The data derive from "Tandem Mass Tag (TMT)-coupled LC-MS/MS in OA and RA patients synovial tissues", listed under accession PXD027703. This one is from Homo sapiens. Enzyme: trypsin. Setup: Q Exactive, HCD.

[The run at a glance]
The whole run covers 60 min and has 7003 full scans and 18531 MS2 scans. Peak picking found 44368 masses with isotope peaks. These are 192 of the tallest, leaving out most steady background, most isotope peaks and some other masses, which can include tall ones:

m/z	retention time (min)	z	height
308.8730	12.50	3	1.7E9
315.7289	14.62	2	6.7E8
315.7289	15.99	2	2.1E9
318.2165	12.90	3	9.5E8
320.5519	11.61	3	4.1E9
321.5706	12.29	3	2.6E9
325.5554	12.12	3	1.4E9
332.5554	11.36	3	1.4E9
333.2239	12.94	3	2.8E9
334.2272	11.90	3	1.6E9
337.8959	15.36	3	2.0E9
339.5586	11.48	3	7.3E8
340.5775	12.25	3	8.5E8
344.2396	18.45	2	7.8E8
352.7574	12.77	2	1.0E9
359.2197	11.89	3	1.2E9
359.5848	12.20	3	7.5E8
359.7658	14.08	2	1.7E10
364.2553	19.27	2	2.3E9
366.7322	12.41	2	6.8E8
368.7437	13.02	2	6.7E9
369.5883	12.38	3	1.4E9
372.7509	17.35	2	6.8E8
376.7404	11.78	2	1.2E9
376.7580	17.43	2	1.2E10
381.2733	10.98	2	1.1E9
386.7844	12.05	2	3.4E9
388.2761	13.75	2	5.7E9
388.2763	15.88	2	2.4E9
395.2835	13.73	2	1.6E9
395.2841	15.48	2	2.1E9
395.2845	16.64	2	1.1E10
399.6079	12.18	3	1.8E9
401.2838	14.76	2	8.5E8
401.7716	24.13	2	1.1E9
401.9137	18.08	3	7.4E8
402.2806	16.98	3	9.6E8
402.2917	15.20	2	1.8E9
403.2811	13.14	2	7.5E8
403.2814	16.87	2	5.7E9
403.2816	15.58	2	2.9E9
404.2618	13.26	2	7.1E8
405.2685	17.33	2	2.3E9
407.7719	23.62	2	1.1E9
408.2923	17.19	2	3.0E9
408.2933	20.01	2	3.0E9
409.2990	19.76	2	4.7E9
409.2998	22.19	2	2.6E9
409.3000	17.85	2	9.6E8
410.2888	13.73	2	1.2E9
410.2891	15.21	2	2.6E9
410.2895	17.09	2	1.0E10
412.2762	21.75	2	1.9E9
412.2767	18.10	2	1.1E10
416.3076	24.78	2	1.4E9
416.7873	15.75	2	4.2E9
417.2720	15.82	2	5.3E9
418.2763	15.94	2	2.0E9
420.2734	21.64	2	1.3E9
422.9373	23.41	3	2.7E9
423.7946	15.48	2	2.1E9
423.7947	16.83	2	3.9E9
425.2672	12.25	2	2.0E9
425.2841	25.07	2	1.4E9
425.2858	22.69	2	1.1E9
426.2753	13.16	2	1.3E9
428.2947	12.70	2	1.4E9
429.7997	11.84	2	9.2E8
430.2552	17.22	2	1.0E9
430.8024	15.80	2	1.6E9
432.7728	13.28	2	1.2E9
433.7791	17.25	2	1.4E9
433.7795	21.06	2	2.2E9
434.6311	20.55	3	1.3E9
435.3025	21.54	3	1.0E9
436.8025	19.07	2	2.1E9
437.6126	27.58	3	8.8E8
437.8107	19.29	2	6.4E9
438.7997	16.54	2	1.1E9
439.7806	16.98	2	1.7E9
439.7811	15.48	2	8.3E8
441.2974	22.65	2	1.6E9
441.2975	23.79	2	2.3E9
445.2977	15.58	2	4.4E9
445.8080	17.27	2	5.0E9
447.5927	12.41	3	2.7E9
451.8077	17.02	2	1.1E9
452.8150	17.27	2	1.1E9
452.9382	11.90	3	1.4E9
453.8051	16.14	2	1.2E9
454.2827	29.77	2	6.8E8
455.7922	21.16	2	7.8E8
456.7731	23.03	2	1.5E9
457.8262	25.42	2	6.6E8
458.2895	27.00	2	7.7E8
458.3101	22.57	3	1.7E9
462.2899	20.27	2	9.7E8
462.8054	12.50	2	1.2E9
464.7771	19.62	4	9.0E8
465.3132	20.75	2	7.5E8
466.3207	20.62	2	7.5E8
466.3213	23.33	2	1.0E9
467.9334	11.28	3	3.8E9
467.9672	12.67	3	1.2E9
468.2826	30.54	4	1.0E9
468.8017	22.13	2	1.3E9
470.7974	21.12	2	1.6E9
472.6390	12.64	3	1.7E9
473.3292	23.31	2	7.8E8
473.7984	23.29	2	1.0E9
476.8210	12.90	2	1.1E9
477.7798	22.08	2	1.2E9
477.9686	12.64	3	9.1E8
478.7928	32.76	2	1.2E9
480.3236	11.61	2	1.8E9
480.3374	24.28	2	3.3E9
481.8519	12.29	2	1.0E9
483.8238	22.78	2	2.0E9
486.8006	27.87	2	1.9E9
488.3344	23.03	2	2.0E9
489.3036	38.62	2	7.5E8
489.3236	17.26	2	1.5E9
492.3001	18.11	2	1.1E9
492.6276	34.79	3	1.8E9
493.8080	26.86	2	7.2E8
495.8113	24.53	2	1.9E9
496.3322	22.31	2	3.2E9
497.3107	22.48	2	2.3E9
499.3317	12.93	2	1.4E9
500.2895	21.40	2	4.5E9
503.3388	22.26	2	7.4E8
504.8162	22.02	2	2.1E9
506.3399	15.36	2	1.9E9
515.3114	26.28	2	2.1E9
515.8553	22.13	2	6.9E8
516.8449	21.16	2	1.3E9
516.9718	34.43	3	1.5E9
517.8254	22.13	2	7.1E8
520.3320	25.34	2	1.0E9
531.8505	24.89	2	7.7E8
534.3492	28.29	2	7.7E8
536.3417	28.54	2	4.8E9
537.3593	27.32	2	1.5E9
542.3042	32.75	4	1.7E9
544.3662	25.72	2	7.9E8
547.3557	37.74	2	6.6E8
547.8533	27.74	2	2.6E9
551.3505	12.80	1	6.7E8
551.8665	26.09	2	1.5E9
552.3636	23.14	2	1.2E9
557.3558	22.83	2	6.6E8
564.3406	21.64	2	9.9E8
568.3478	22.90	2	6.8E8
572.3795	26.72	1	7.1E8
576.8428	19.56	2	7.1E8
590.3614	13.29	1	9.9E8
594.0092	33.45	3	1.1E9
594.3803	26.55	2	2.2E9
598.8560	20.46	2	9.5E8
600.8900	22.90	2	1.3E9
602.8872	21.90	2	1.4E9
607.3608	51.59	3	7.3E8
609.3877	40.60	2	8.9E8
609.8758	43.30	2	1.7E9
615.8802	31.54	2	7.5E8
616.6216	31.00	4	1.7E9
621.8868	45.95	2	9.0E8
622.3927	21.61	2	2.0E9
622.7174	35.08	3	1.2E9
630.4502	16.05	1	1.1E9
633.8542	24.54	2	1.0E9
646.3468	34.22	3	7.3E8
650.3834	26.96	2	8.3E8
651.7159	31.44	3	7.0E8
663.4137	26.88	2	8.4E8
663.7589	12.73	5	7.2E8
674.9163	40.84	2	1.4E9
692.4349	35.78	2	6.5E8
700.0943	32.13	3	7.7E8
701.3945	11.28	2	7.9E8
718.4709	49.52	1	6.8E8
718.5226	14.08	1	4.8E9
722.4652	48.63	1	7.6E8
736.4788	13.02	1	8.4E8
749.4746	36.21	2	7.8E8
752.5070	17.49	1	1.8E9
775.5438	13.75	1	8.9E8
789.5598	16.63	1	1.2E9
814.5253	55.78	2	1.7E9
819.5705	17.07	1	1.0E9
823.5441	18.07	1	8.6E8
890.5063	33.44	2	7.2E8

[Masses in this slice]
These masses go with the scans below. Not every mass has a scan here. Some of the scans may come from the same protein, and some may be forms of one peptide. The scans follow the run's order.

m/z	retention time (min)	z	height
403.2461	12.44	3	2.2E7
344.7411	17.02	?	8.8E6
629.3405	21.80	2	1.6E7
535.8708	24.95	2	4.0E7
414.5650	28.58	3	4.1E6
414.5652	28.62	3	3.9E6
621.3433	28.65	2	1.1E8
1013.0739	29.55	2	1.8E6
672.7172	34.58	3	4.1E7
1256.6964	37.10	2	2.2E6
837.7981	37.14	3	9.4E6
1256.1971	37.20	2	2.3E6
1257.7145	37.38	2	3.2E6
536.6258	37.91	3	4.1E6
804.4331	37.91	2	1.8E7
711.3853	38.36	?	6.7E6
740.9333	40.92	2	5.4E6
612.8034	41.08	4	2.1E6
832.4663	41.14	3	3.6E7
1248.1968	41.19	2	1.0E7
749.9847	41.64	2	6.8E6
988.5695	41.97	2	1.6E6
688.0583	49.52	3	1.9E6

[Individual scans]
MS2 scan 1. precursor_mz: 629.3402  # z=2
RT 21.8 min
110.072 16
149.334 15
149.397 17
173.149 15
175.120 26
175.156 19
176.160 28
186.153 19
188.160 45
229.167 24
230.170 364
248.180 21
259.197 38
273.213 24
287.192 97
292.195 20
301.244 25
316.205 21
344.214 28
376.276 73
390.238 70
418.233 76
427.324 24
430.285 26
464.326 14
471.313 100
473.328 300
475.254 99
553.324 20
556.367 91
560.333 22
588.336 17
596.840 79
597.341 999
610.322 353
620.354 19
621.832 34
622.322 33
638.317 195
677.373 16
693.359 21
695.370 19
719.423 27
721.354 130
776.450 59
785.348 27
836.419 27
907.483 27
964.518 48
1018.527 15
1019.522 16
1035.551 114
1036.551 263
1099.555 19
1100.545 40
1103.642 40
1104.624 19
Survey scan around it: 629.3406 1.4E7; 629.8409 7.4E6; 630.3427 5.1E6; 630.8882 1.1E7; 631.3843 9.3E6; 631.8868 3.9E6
Call: (tmt)-GMGYM(ox)PK(tmt) [0.99]
Peak labels: 376.28 -> y1, 473.33 -> y2, 287.19 -> b1, 418.23 -> b2, 475.25 -> b3, 638.32 -> b4, 785.35 -> b5, 556.37 -> y3-CH4SO, 776.45 -> y5-CH4SO, 721.35 -> b5-CH4SO, 259.20 -> a1, 390.24 -> a2, 610.32 -> a4, 597.34 -> prec-CH4SO++, 230.17 -> whole tag

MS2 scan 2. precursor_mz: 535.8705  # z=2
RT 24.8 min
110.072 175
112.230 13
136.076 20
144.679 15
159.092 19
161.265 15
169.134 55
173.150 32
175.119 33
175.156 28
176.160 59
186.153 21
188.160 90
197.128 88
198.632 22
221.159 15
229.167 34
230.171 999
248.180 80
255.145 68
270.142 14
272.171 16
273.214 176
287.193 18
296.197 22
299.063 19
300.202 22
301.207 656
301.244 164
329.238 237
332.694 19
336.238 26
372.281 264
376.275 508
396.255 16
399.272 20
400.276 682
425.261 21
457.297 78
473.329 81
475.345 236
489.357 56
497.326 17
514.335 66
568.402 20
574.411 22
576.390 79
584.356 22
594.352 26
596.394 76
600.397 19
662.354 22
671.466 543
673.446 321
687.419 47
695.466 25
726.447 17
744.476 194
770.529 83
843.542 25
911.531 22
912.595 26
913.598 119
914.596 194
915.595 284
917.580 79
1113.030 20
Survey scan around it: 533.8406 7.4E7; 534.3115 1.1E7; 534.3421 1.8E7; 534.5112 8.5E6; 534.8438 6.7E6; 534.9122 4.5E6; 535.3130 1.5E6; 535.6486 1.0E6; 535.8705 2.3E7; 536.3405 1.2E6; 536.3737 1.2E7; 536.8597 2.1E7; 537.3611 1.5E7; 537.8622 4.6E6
Call: no confident match

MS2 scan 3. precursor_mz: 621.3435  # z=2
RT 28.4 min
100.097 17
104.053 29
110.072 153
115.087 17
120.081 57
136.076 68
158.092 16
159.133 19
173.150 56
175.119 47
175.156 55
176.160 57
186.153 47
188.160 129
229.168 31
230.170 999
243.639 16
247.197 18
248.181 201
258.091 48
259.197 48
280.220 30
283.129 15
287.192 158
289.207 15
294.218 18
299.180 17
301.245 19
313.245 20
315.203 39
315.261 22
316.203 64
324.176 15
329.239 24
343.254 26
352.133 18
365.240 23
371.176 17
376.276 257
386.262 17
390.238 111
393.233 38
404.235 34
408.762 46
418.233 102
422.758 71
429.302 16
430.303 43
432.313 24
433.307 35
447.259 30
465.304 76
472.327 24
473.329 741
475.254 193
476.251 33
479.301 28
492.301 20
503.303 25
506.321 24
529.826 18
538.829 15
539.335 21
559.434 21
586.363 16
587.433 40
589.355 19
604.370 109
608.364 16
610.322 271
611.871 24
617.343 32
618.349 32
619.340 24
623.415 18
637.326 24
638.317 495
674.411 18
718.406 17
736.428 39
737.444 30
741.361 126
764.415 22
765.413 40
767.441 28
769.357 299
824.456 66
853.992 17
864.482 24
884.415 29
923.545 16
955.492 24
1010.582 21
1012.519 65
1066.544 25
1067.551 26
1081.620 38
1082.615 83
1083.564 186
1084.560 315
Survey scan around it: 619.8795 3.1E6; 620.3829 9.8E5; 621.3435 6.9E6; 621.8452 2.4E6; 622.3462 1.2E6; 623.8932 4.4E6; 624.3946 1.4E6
Relative to scan 1, the neutral mass is about 15.99 Da lighter. Recurring here: scan 1's b1, b2, b3, b4, y1 and y2. Moved by the same mass: that scan's b5 to 769.36.
Call: (tmt)-GMGYMPK(tmt) [0.99]
Peak labels: 376.28 -> y1, 473.33 -> y2, 604.37 -> y3, 767.44 -> y4, 824.46 -> y5, 955.49 -> y6, 287.19 -> b1, 418.23 -> b2, 475.25 -> b3, 638.32 -> b4, 769.36 -> b5, 586.36 -> y3-H2O, 259.20 -> a1, 390.24 -> a2, 447.26 -> a3, 610.32 -> a4, 741.36 -> a5, 352.13 -> int MGY, 104.05 -> Imm-M, 136.08 -> Imm-Y, 230.17 -> whole tag

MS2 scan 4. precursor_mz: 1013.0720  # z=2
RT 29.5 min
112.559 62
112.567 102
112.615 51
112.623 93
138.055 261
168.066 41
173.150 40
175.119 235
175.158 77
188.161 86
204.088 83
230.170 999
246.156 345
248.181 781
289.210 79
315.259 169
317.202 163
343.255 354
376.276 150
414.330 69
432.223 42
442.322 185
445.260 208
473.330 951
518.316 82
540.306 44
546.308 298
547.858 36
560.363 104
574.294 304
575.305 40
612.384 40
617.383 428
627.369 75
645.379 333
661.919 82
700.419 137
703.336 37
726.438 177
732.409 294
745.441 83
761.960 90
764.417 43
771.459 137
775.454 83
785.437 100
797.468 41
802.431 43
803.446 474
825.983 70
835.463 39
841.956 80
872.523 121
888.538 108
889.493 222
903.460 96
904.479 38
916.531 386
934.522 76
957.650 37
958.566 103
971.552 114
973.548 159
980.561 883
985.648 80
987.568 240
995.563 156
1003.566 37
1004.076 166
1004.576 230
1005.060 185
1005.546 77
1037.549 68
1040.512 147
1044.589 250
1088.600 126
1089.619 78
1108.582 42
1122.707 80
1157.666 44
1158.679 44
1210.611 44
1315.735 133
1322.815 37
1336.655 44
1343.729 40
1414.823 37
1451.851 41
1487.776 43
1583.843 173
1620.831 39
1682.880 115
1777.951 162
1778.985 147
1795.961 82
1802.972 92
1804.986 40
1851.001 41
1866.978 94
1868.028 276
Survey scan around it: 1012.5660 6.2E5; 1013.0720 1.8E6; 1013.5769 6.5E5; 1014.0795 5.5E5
Call: (tmt)-SQTVSAIATTAM(ox)GSPK(tmt) selected as M+1 [0.90]
Peak labels: 376.28 -> y1, 473.33 -> y2, 560.36 -> y3, 617.38 -> y4, 764.42 -> y5, 1037.55 -> y8, 1108.58 -> y9, 317.20 -> b1, 445.26 -> b2, 546.31 -> b3, 645.38 -> b4, 732.41 -> b5, 803.45 -> b6, 916.53 -> b7, 987.57 -> b8, 700.42 -> y5-CH4SO, 771.46 -> y6-CH4SO, 973.55 -> y8-CH4SO, 1044.59 -> y9-CH4SO, 1157.67 -> y10-CH4SO, 1315.74 -> y12-CH4SO, 627.37 -> b4-H2O, 785.44 -> b6-H2O, 1343.73 -> b12-CH4SO, 289.21 -> a1, 518.32 -> a3, 775.45 -> a6, 888.54 -> a7, 980.56 -> prec-CH4SO++, 230.17 -> whole tag, 1158.68 -> y10-CH4SO 13C

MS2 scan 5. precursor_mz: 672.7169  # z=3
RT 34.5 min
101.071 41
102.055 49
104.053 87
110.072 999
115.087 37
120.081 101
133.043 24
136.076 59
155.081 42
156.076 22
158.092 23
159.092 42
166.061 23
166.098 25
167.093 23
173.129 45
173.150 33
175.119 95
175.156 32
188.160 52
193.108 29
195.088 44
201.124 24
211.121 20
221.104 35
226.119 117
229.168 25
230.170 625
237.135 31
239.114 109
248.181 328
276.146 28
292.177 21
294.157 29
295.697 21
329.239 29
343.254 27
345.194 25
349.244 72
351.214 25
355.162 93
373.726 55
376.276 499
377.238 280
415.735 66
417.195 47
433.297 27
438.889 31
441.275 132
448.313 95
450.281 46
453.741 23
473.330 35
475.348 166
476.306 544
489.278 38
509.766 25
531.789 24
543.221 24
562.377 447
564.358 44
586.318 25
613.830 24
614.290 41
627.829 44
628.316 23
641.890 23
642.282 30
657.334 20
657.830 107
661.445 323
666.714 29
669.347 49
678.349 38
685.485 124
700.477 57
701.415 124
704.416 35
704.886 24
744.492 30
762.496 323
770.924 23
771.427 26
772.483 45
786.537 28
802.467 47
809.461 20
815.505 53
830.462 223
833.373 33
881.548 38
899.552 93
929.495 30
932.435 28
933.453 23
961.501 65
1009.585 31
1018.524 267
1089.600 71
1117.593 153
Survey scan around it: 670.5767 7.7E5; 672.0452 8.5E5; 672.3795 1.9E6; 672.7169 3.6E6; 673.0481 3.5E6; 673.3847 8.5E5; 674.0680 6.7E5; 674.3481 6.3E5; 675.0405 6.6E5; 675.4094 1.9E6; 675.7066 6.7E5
Call: (tmt)-FVPQEMGVHTVSVK(tmt) [0.99]
Peak labels: 376.28 -> y1, 475.35 -> y2, 562.38 -> y3, 661.45 -> y4, 762.50 -> y5, 899.55 -> y6, 450.28 -> y6++, 770.92 -> y12++, 377.24 -> b1, 476.31 -> b2, 701.42 -> b4, 830.46 -> b5, 961.50 -> b6, 1018.52 -> b7, 1117.59 -> b8, 627.83 -> b9++, 678.35 -> b10++, 881.55 -> y6-H2O, 441.28 -> y6-H2O++, 669.35 -> b10-H2O++, 349.24 -> a1, 448.31 -> a2, 802.47 -> a5, 1089.60 -> a8, 666.71 -> prec-H2O+++, 173.13 -> int TV-CO, 201.12 -> int TV, 211.12 -> int HT-CO, 221.10 -> int HT-H2O, 226.12 -> int PQ, 237.14 -> int VH, 239.11 -> int HT, 294.16 -> int GVH, 355.16 -> int PQE, 543.22 -> int PQEMG, 101.07 -> Imm-Q, 102.06 -> Imm-E, 104.05 -> Imm-M, 110.07 -> Imm-H, 120.08 -> Imm-F, 230.17 -> whole tag, 771.43 -> y12++ 13C

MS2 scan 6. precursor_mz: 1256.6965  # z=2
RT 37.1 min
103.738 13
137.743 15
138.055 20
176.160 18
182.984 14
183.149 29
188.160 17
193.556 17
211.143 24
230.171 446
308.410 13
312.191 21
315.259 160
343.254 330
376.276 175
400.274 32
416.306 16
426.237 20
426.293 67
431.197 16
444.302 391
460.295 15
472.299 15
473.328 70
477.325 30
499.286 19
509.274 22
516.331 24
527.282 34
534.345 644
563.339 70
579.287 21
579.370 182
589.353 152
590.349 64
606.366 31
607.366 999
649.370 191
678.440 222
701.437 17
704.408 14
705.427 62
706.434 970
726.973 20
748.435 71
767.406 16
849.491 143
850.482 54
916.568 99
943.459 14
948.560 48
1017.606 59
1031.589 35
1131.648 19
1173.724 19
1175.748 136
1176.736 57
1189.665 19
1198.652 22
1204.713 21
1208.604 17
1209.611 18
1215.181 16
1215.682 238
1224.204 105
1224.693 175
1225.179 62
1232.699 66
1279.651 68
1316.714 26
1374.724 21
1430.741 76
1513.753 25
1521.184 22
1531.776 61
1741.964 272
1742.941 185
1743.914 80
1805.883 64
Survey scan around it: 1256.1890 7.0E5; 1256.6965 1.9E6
Call: (tmt)-ITYVPITGGTPSM(ox)VTVDGTK(tmt) selected as M+1 [0.75] / (tmt)-ITYVPITGGTP(ox)SMVTVDGTK(tmt) selected as M+1 [0.20]
Localization is not certain.
Peak labels under the best match: 376.28 -> y1, 477.33 -> y2, 534.35 -> y3, 649.37 -> y4, 748.44 -> y5, 849.49 -> y6, 948.56 -> y7, 343.25 -> b1, 444.30 -> b2, 607.37 -> b3, 706.43 -> b4, 916.57 -> b6, 1017.61 -> b7, 1131.65 -> b9, 1232.70 -> b10, 460.30 -> y2-NH3, 516.33 -> y3-H2O, 1031.59 -> y8-CH4SO, 1215.68 -> y10-CH4SO, 1741.96 -> y16-CH4SO, 426.29 -> b2-H2O, 589.35 -> b3-H2O, 315.26 -> a1, 416.31 -> a2, 579.37 -> a3, 678.44 -> a4, 1204.71 -> a10, 183.15 -> int PI-CO, 211.14 -> int PI, 312.19 -> int PIT, 426.24 -> int PITGG, 431.20 -> int PSM(ox)V, 527.28 -> int PITGGT, 230.17 -> whole tag

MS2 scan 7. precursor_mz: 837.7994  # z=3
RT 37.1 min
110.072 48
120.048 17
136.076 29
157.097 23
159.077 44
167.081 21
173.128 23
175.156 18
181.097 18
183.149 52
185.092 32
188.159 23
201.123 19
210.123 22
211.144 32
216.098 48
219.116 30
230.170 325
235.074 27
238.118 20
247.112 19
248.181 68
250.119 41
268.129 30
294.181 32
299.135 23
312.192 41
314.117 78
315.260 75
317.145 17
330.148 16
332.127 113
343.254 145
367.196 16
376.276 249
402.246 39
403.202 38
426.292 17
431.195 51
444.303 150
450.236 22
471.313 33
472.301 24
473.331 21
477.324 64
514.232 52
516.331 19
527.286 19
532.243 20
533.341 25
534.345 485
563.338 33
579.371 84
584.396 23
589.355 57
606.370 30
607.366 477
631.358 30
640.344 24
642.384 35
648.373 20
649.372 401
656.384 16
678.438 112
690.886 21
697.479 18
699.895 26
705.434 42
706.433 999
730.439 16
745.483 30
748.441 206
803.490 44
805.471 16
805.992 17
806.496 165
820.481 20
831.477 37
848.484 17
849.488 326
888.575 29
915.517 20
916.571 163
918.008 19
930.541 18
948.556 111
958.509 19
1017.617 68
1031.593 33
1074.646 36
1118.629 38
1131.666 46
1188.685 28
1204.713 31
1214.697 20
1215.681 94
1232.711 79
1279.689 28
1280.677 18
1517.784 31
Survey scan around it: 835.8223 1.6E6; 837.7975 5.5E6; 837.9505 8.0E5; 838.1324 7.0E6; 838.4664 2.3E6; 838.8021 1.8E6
Call: (tmt)-ITYVPITGGTPSM(ox)VTVDGTK(tmt) [0.99]
Peak labels: 376.28 -> y1, 477.32 -> y2, 534.35 -> y3, 649.37 -> y4, 748.44 -> y5, 849.49 -> y6, 948.56 -> y7, 640.34 -> y10++, 343.25 -> b1, 444.30 -> b2, 607.37 -> b3, 706.43 -> b4, 803.49 -> b5, 916.57 -> b6, 1017.62 -> b7, 1074.65 -> b8, 1131.67 -> b9, 1232.71 -> b10, 516.33 -> y3-H2O, 631.36 -> y4-H2O, 831.48 -> y6-H2O, 930.54 -> y7-H2O, 1031.59 -> y8-CH4SO, 1118.63 -> y9-CH4SO, 1215.68 -> y10-CH4SO, 426.29 -> b2-H2O, 589.36 -> b3-H2O, 1214.70 -> b10-H2O, 315.26 -> a1, 579.37 -> a3, 678.44 -> a4, 888.58 -> a6, 1204.71 -> a10, 157.10 -> int PS-CO, 159.08 -> int TG, 167.08 -> int PS-H2O, 173.13 -> int VT-CO, 183.15 -> int PI-CO, 185.09 -> int PS, 201.12 -> int VT, 211.14 -> int PI, 216.10 -> int TGG, 219.12 -> int M(ox)V-CO, 235.07 -> int SM(ox), 247.11 -> int M(ox)V, 294.18 -> int PIT-H2O, 312.19 -> int PIT, 314.12 -> int PSM(ox)-H2O, 317.15 -> int TGGT, 332.13 -> int PSM(ox), 431.20 -> int PSM(ox)V, 527.29 -> int PITGGT, 532.24 -> int PSM(ox)VT, 136.08 -> Imm-Y, 230.17 -> whole tag

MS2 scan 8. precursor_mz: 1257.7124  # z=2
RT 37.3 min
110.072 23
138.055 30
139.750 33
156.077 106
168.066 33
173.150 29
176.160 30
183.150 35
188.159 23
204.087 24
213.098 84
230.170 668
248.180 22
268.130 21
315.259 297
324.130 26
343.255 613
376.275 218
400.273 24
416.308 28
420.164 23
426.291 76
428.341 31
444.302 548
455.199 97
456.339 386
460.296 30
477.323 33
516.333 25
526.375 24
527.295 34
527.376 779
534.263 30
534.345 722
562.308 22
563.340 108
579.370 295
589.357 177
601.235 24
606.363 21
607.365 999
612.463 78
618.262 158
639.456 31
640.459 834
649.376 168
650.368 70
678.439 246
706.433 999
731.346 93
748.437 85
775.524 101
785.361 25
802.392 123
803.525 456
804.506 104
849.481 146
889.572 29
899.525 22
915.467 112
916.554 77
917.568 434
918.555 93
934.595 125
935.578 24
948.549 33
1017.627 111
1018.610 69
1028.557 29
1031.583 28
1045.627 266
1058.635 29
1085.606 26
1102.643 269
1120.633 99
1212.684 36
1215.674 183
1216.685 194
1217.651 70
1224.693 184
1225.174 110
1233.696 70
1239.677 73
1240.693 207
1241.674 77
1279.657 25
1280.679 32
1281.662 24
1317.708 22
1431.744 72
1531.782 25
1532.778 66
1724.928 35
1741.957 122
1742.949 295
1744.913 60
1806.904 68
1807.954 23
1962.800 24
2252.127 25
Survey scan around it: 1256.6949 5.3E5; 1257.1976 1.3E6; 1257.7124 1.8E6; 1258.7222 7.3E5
Call: (tmt)-ITYVPITGGTPSM(ox)VTVDGTK(tmt) selected as M+3 [0.80] / (tmt)-ITYVPITGGTP(ox)SMVTVDGTK(tmt) selected as M+3 [0.10]
Localization is not certain.
Peak labels under the best match: 376.28 -> y1, 477.32 -> y2, 534.35 -> y3, 649.38 -> y4, 748.44 -> y5, 849.48 -> y6, 948.55 -> y7, 1279.66 -> y10, 343.26 -> b1, 444.30 -> b2, 607.37 -> b3, 706.43 -> b4, 916.55 -> b6, 1017.63 -> b7, 460.30 -> y2-NH3, 516.33 -> y3-H2O, 1215.67 -> y10-CH4SO, 1741.96 -> y16-CH4SO, 426.29 -> b2-H2O, 589.36 -> b3-H2O, 315.26 -> a1, 416.31 -> a2, 579.37 -> a3, 678.44 -> a4, 230.17 -> whole tag, 1216.69 -> y10-CH4SO 13C, 1742.95 -> y16-CH4SO 13C

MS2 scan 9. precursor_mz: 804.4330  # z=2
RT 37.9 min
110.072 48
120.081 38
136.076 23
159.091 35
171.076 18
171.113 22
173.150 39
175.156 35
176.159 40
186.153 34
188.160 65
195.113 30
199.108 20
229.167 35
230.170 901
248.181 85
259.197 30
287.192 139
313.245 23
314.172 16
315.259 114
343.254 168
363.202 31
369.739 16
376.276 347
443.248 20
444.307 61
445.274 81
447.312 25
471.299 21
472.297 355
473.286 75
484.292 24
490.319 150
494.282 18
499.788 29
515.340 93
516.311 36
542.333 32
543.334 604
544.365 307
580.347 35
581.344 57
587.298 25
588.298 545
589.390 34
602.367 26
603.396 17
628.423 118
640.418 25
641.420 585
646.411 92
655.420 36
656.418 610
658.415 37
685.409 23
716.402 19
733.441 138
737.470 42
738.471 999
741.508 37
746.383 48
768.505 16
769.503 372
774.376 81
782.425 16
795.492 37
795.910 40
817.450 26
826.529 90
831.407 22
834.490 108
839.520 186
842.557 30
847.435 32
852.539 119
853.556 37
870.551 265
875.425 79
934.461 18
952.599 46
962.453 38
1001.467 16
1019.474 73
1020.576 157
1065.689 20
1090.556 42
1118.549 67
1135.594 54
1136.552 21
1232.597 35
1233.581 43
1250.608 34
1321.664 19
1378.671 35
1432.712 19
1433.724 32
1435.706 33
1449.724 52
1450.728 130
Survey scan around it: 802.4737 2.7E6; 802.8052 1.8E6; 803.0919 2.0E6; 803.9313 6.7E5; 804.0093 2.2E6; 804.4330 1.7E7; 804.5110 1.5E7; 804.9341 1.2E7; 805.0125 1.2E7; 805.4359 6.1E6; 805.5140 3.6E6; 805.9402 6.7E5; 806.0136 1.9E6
Call: (tmt)-GWDWTSGVNK(tmt) [0.99]
Peak labels: 376.28 -> y1, 490.32 -> y2, 589.39 -> y3, 646.41 -> y4, 733.44 -> y5, 834.49 -> y6, 1020.58 -> y7, 1135.59 -> y8, 1321.66 -> y9, 287.19 -> b1, 588.30 -> b3, 774.38 -> b4, 875.43 -> b5, 962.45 -> b6, 1019.47 -> b7, 1118.55 -> b8, 1232.60 -> b9, 1001.47 -> b7-H2O, 259.20 -> a1, 445.27 -> a2, 746.38 -> a4, 847.44 -> a5, 934.46 -> a6, 1090.56 -> a8, 159.09 -> Imm-W, 230.17 -> whole tag
Probable second peptide in the scan: (tmt)-LEAIITPPPAK(tmt), charge 2, m/z 804.51; its peaks: 447.31 -> y2, 472.30 -> b2, 543.33 -> b3, 544.37 -> y3, 641.42 -> y4, 656.42 -> b4, 738.47 -> y5, 769.50 -> b5, 839.52 -> y6, 870.55 -> b6, 952.60 -> y7, 1065.69 -> y8

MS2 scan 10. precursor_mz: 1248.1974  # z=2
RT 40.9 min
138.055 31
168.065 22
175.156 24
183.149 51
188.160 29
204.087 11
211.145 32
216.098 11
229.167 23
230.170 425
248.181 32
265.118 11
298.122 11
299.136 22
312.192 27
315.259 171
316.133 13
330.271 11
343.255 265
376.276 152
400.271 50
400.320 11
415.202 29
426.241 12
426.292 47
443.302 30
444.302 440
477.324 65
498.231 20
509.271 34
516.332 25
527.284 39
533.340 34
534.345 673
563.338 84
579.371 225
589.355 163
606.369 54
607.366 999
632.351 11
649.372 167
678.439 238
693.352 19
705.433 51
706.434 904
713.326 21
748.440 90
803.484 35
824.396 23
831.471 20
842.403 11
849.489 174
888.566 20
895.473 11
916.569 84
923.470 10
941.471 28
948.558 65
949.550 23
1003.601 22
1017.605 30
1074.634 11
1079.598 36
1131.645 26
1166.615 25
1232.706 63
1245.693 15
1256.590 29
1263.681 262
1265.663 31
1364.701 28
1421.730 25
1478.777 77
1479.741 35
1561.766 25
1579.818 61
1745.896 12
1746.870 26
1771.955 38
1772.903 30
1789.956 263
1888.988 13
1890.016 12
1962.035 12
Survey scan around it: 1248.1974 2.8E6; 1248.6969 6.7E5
Compared with scan 7, this peptide measures about 16.00 Da lighter. The peaks in common include scan 7's b10, y1, y2, y3, y4, y5, y6 and y7. Moved by the same mass, divided by the ion's charge: that scan's y10++ to 632.35.
Call: (tmt)-ITYVPITGGTPSMVTVDGTK(tmt) [0.99]
Peak labels: 376.28 -> y1, 477.32 -> y2, 534.35 -> y3, 649.37 -> y4, 748.44 -> y5, 849.49 -> y6, 948.56 -> y7, 1079.60 -> y8, 1166.62 -> y9, 1263.68 -> y10, 632.35 -> y10++, 1478.78 -> y13, 1579.82 -> y14, 1789.96 -> y16, 895.47 -> y16++, 343.26 -> b1, 444.30 -> b2, 607.37 -> b3, 706.43 -> b4, 803.48 -> b5, 916.57 -> b6, 1074.63 -> b8, 1232.71 -> b10, 1962.04 -> b17, 516.33 -> y3-H2O, 831.47 -> y6-H2O, 1771.96 -> y16-H2O, 426.29 -> b2-H2O, 589.36 -> b3-H2O, 315.26 -> a1, 579.37 -> a3, 678.44 -> a4, 183.15 -> int PI-CO, 211.15 -> int PI, 216.10 -> int TGG, 265.12 -> int TY, 298.12 -> int PSM-H2O, 312.19 -> int PIT, 316.13 -> int PSM, 415.20 -> int PSMV, 527.28 -> int PITGGT, 230.17 -> whole tag

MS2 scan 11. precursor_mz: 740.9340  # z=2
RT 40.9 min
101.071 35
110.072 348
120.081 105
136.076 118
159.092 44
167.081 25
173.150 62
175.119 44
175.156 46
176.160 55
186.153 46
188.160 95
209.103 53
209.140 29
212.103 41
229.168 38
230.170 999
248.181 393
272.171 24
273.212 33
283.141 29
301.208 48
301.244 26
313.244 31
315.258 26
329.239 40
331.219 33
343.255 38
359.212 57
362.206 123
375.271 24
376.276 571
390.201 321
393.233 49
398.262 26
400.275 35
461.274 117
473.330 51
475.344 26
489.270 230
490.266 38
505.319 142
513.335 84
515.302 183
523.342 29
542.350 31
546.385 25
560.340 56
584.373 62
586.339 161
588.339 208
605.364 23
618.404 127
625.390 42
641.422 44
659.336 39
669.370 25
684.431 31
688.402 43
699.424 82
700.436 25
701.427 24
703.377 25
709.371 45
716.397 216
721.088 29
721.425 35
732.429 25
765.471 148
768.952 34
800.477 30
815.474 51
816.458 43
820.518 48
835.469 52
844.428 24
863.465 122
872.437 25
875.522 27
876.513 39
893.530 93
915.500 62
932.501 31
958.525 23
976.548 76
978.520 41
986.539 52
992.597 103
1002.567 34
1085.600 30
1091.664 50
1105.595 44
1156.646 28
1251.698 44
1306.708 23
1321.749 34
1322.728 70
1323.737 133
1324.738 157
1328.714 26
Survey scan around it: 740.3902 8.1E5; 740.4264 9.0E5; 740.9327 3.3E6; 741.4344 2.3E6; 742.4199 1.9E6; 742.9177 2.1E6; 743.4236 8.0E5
Call: (tmt)-C(cam)VVQFLEK(tmt) [0.99]
Peak labels: 376.28 -> y1, 505.32 -> y2, 618.40 -> y3, 765.47 -> y4, 893.53 -> y5, 992.60 -> y6, 1091.66 -> y7, 390.20 -> b1, 489.27 -> b2, 588.34 -> b3, 716.40 -> b4, 863.47 -> b5, 976.55 -> b6, 1105.60 -> b7, 875.52 -> y5-H2O, 362.21 -> a1, 461.27 -> a2, 560.34 -> a3, 688.40 -> a4, 835.47 -> a5, 101.07 -> Imm-Q, 120.08 -> Imm-F, 230.17 -> whole tag

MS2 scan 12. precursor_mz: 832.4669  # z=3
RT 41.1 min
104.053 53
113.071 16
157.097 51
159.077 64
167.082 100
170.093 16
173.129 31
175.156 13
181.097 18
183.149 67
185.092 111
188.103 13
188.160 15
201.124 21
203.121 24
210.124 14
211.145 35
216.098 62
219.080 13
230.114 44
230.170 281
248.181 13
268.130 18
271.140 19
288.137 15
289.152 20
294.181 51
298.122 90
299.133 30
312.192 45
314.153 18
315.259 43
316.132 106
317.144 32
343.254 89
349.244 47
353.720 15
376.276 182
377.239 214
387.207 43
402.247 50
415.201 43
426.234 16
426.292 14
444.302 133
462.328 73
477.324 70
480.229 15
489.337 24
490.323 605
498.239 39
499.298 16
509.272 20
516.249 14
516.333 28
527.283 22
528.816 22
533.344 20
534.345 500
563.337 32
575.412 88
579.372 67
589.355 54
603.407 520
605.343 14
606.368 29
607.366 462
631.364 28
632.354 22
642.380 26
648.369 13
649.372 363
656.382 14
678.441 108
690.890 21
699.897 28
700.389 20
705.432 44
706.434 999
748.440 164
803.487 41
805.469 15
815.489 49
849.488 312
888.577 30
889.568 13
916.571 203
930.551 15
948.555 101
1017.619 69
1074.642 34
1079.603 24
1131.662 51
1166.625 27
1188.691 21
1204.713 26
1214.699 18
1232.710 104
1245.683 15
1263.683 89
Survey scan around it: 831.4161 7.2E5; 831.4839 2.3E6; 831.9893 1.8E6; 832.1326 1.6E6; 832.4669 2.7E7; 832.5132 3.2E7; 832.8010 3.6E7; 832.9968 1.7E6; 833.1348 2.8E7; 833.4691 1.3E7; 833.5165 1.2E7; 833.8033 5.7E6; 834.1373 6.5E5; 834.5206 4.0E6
Same neutral mass as scan 10, at another charge and at about the same time. The peaks in common include that scan's y3, y4, y5, y6, y7, y8, y9 and y10.
Call: (tmt)-ITYVPITGGTPSMVTVDGTK(tmt) [0.99]
Peak labels: 376.28 -> y1, 477.32 -> y2, 534.35 -> y3, 649.37 -> y4, 748.44 -> y5, 849.49 -> y6, 948.56 -> y7, 1079.60 -> y8, 1166.63 -> y9, 1263.68 -> y10, 343.25 -> b1, 444.30 -> b2, 607.37 -> b3, 706.43 -> b4, 803.49 -> b5, 916.57 -> b6, 1017.62 -> b7, 1074.64 -> b8, 1131.66 -> b9, 1232.71 -> b10, 516.33 -> y3-H2O, 631.36 -> y4-H2O, 930.55 -> y7-H2O, 1245.68 -> y10-H2O, 426.29 -> b2-H2O, 589.36 -> b3-H2O, 1214.70 -> b10-H2O, 315.26 -> a1, 579.37 -> a3, 678.44 -> a4, 888.58 -> a6, 1204.71 -> a10, 157.10 -> int PS-CO, 159.08 -> int TG, 167.08 -> int PS-H2O, 173.13 -> int VT-CO, 183.15 -> int PI-CO, 185.09 -> int PS, 201.12 -> int VT, 211.15 -> int PI, 216.10 -> int TGG, 219.08 -> int SM, 294.18 -> int PIT-H2O, 298.12 -> int PSM-H2O, 312.19 -> int PIT, 316.13 -> int PSM, 317.14 -> int TGGT, 415.20 -> int PSMV, 426.23 -> int PITGG, 516.25 -> int PSMVT, 527.28 -> int PITGGT, 104.05 -> Imm-M, 230.17 -> whole tag

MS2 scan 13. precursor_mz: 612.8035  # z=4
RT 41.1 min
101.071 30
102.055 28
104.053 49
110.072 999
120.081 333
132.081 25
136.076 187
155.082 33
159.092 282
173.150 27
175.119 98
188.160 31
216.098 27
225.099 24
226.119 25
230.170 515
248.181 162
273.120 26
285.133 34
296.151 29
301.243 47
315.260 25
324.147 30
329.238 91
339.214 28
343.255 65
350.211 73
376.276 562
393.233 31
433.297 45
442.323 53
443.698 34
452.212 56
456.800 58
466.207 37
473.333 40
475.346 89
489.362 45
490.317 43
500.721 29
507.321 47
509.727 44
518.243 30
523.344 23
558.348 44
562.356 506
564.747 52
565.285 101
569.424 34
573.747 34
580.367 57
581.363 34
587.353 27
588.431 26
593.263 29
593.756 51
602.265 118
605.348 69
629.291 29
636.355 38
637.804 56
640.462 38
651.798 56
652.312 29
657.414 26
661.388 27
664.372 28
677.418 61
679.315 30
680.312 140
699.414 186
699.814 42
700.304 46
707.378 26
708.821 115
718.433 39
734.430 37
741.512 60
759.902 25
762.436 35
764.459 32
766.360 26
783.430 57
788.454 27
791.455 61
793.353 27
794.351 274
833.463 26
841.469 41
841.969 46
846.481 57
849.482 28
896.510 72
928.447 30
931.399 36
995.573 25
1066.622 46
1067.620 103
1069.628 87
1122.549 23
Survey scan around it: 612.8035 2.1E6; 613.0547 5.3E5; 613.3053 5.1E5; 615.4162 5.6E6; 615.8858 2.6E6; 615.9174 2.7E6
Call: (tmt)-YGDN(deam)NHSQGVNWFHWK(tmt) [0.90] / (tmt)-YGDNN(deam)HSQGVNWFHWK(tmt) [0.05]
Localization is not certain.
Peak labels under the best match: 376.28 -> y1, 562.36 -> y2, 699.41 -> y3, 350.21 -> y3++, 846.48 -> y4, 393.23 -> b1, 565.29 -> b3, 680.31 -> b4, 794.35 -> b5, 466.21 -> b6++, 509.73 -> b7++, 602.27 -> b9++, 651.80 -> b10++, 708.82 -> b11++, 500.72 -> b7-H2O++, 564.75 -> b8-H2O++, 593.26 -> b9-H2O++, 593.76 -> b9-NH3++, 699.81 -> b11-H2O++, 700.30 -> b11-NH3++, 793.35 -> b12-NH3++, 652.31 -> a4, 766.36 -> a5, 216.10 -> int SQ, 225.10 -> int HS, 273.12 -> int SQG, 285.13 -> int FH, 296.15 -> int HW-CO, 324.15 -> int HW, 101.07 -> Imm-Q, 110.07 -> Imm-H, 120.08 -> Imm-F, 136.08 -> Imm-Y, 159.09 -> Imm-W, 230.17 -> whole tag

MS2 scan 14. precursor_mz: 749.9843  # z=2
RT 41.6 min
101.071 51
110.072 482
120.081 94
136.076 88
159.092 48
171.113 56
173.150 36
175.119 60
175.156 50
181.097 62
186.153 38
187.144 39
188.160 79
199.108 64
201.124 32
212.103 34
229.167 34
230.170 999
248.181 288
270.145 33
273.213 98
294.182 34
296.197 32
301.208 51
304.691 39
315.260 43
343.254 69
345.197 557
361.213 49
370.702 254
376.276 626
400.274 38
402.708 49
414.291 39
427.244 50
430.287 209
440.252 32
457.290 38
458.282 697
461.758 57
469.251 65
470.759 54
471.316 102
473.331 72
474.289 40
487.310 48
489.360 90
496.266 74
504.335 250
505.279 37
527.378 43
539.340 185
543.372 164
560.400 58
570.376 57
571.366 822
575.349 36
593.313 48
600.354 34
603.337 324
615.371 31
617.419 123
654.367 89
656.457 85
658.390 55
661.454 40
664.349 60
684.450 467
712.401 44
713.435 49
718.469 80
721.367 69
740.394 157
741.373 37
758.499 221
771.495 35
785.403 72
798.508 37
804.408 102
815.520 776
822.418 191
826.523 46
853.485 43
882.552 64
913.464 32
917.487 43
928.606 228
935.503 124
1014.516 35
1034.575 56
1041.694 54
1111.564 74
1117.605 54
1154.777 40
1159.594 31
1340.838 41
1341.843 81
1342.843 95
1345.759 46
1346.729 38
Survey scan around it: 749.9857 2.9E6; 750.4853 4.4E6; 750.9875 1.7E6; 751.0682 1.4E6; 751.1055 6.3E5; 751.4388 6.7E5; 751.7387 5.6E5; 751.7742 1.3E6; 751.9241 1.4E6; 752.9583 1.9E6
Call: (tmt)-DLILPTIQK(tmt) [0.99]
Peak labels: 376.28 -> y1, 504.34 -> y2, 617.42 -> y3, 718.47 -> y4, 815.52 -> y5, 928.61 -> y6, 1041.69 -> y7, 1154.78 -> y8, 345.20 -> b1, 458.28 -> b2, 571.37 -> b3, 684.45 -> b4, 882.55 -> b6, 487.31 -> y2-NH3, 430.29 -> a2, 543.37 -> a3, 656.46 -> a4, 171.11 -> int PT-CO, 181.10 -> int PT-H2O, 199.11 -> int PT, 440.25 -> int PTIQ, 101.07 -> Imm-Q, 230.17 -> whole tag

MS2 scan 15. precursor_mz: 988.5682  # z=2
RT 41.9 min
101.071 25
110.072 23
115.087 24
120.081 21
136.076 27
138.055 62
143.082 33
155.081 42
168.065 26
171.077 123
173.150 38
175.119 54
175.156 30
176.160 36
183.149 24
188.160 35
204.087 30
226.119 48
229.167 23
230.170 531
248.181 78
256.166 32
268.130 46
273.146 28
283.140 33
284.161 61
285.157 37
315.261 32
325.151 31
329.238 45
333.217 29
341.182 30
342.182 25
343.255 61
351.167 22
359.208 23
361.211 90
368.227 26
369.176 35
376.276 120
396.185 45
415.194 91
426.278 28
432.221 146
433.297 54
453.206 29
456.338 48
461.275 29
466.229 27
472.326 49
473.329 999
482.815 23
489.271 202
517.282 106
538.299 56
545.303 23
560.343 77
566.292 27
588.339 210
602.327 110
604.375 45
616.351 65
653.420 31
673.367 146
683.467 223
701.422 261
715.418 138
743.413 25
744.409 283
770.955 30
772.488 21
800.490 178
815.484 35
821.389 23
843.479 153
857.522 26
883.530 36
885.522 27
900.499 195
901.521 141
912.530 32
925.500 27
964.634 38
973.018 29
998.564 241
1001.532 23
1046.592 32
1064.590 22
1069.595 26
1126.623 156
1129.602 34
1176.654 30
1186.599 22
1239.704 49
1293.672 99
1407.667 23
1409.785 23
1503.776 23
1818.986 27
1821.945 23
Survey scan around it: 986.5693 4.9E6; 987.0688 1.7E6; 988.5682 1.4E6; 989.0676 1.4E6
Call: (tmt)-MQVLVTYGGDPIPK(tmt) [0.99]
Peak labels: 376.28 -> y1, 473.33 -> y2, 683.47 -> y4, 912.53 -> y7, 538.30 -> y8++, 1176.65 -> y9, 361.21 -> b1, 489.27 -> b2, 588.34 -> b3, 701.42 -> b4, 800.49 -> b5, 1064.59 -> b7, 1293.67 -> b10, 883.53 -> b6-H2O, 1046.59 -> b7-H2O, 333.22 -> a1, 461.28 -> a2, 560.34 -> a3, 101.07 -> Imm-Q, 136.08 -> Imm-Y, 230.17 -> whole tag

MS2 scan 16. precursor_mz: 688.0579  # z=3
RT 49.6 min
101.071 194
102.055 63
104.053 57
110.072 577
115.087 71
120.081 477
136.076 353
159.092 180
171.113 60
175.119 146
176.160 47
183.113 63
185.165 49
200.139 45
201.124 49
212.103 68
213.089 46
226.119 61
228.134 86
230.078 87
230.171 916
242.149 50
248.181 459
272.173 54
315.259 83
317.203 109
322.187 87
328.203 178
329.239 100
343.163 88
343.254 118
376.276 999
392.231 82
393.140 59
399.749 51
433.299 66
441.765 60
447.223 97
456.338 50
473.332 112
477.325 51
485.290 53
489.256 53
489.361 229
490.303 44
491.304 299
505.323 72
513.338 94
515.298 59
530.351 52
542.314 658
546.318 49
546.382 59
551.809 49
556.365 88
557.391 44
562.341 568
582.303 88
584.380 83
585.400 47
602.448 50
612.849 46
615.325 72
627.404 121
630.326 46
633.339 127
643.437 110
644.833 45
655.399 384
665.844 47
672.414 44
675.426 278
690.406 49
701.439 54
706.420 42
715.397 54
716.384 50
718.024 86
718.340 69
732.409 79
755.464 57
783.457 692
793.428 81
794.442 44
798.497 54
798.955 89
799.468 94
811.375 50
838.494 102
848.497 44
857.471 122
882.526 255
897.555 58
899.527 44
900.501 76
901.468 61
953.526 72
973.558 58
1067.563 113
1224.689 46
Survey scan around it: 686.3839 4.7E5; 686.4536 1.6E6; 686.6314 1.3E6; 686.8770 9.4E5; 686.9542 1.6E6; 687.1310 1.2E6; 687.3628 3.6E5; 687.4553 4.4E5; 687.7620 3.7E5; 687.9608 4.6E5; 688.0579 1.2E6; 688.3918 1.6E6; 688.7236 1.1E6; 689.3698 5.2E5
Call: (tmt)-SPAGLQVLNDYLADK(tmt) [0.99]
Peak labels: 376.28 -> y1, 491.30 -> y2, 562.34 -> y3, 675.43 -> y4, 838.49 -> y5, 1067.56 -> y7, 317.20 -> b1, 485.29 -> b3, 542.31 -> b4, 655.40 -> b5, 783.46 -> b6, 882.53 -> b7, 1224.69 -> b10, 627.40 -> a5, 755.46 -> a6, 226.12 -> int PAG, 242.15 -> int AGL, 343.16 -> int LND, 393.14 -> int NDY, 101.07 -> Imm-Q, 136.08 -> Imm-Y, 230.17 -> whole tag

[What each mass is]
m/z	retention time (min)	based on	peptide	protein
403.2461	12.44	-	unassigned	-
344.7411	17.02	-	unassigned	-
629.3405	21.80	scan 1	(tmt)-GMGYM(ox)PK(tmt)	CORO1C (or a close relative)
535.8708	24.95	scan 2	unassigned	-
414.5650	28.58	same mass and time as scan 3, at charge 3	(tmt)-GMGYMPK(tmt)	CORO1C (or a close relative)
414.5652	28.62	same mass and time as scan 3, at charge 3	(tmt)-GMGYMPK(tmt)	CORO1C (or a close relative)
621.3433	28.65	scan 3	(tmt)-GMGYMPK(tmt)	CORO1C (or a close relative)
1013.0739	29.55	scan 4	(tmt)-SQTVSAIATTAM(ox)GSPK(tmt) selected as M+1	TNC
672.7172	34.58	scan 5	(tmt)-FVPQEMGVHTVSVK(tmt)	FLNB
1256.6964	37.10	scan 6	(tmt)-ITYVPITGGTPSM(ox)VTVDGTK(tmt) selected as M+1 (site uncertain)	TNC
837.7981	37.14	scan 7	(tmt)-ITYVPITGGTPSM(ox)VTVDGTK(tmt)	TNC
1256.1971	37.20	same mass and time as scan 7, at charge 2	(tmt)-ITYVPITGGTPSM(ox)VTVDGTK(tmt)	TNC
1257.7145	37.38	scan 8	(tmt)-ITYVPITGGTPSM(ox)VTVDGTK(tmt) selected as M+3 (site uncertain)	TNC
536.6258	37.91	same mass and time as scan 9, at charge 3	(tmt)-GWDWTSGVNK(tmt)	FOLR2
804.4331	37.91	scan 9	(tmt)-GWDWTSGVNK(tmt)	FOLR2
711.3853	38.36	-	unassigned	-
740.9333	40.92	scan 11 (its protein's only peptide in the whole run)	(tmt)-C(cam)VVQFLEK(tmt)	PPP2R5D (or a close relative) (rests on one peptide)
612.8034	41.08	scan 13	(tmt)-YGDN(deam)NHSQGVNWFHWK(tmt) (site uncertain)	TNC
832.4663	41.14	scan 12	(tmt)-ITYVPITGGTPSMVTVDGTK(tmt)	TNC
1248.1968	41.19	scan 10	(tmt)-ITYVPITGGTPSMVTVDGTK(tmt)	TNC
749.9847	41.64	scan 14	(tmt)-DLILPTIQK(tmt)	GCN1
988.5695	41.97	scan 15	(tmt)-MQVLVTYGGDPIPK(tmt)	FLNB
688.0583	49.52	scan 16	(tmt)-SPAGLQVLNDYLADK(tmt)	EEF1B2

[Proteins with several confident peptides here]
- Scans 4, 6, 7, 8, 10, 12 and 13: 3 peptides of Tenascin (TNC, P24821). These scans cover residues 1699-1714, 1742-1761 and 2158-2173 of its 2201 residues.
- Scans 5 and 15: 2 peptides of Filamin-B (FLNB, O75369). These scans cover residues 918-931 and 2157-2170 of its 2602 residues.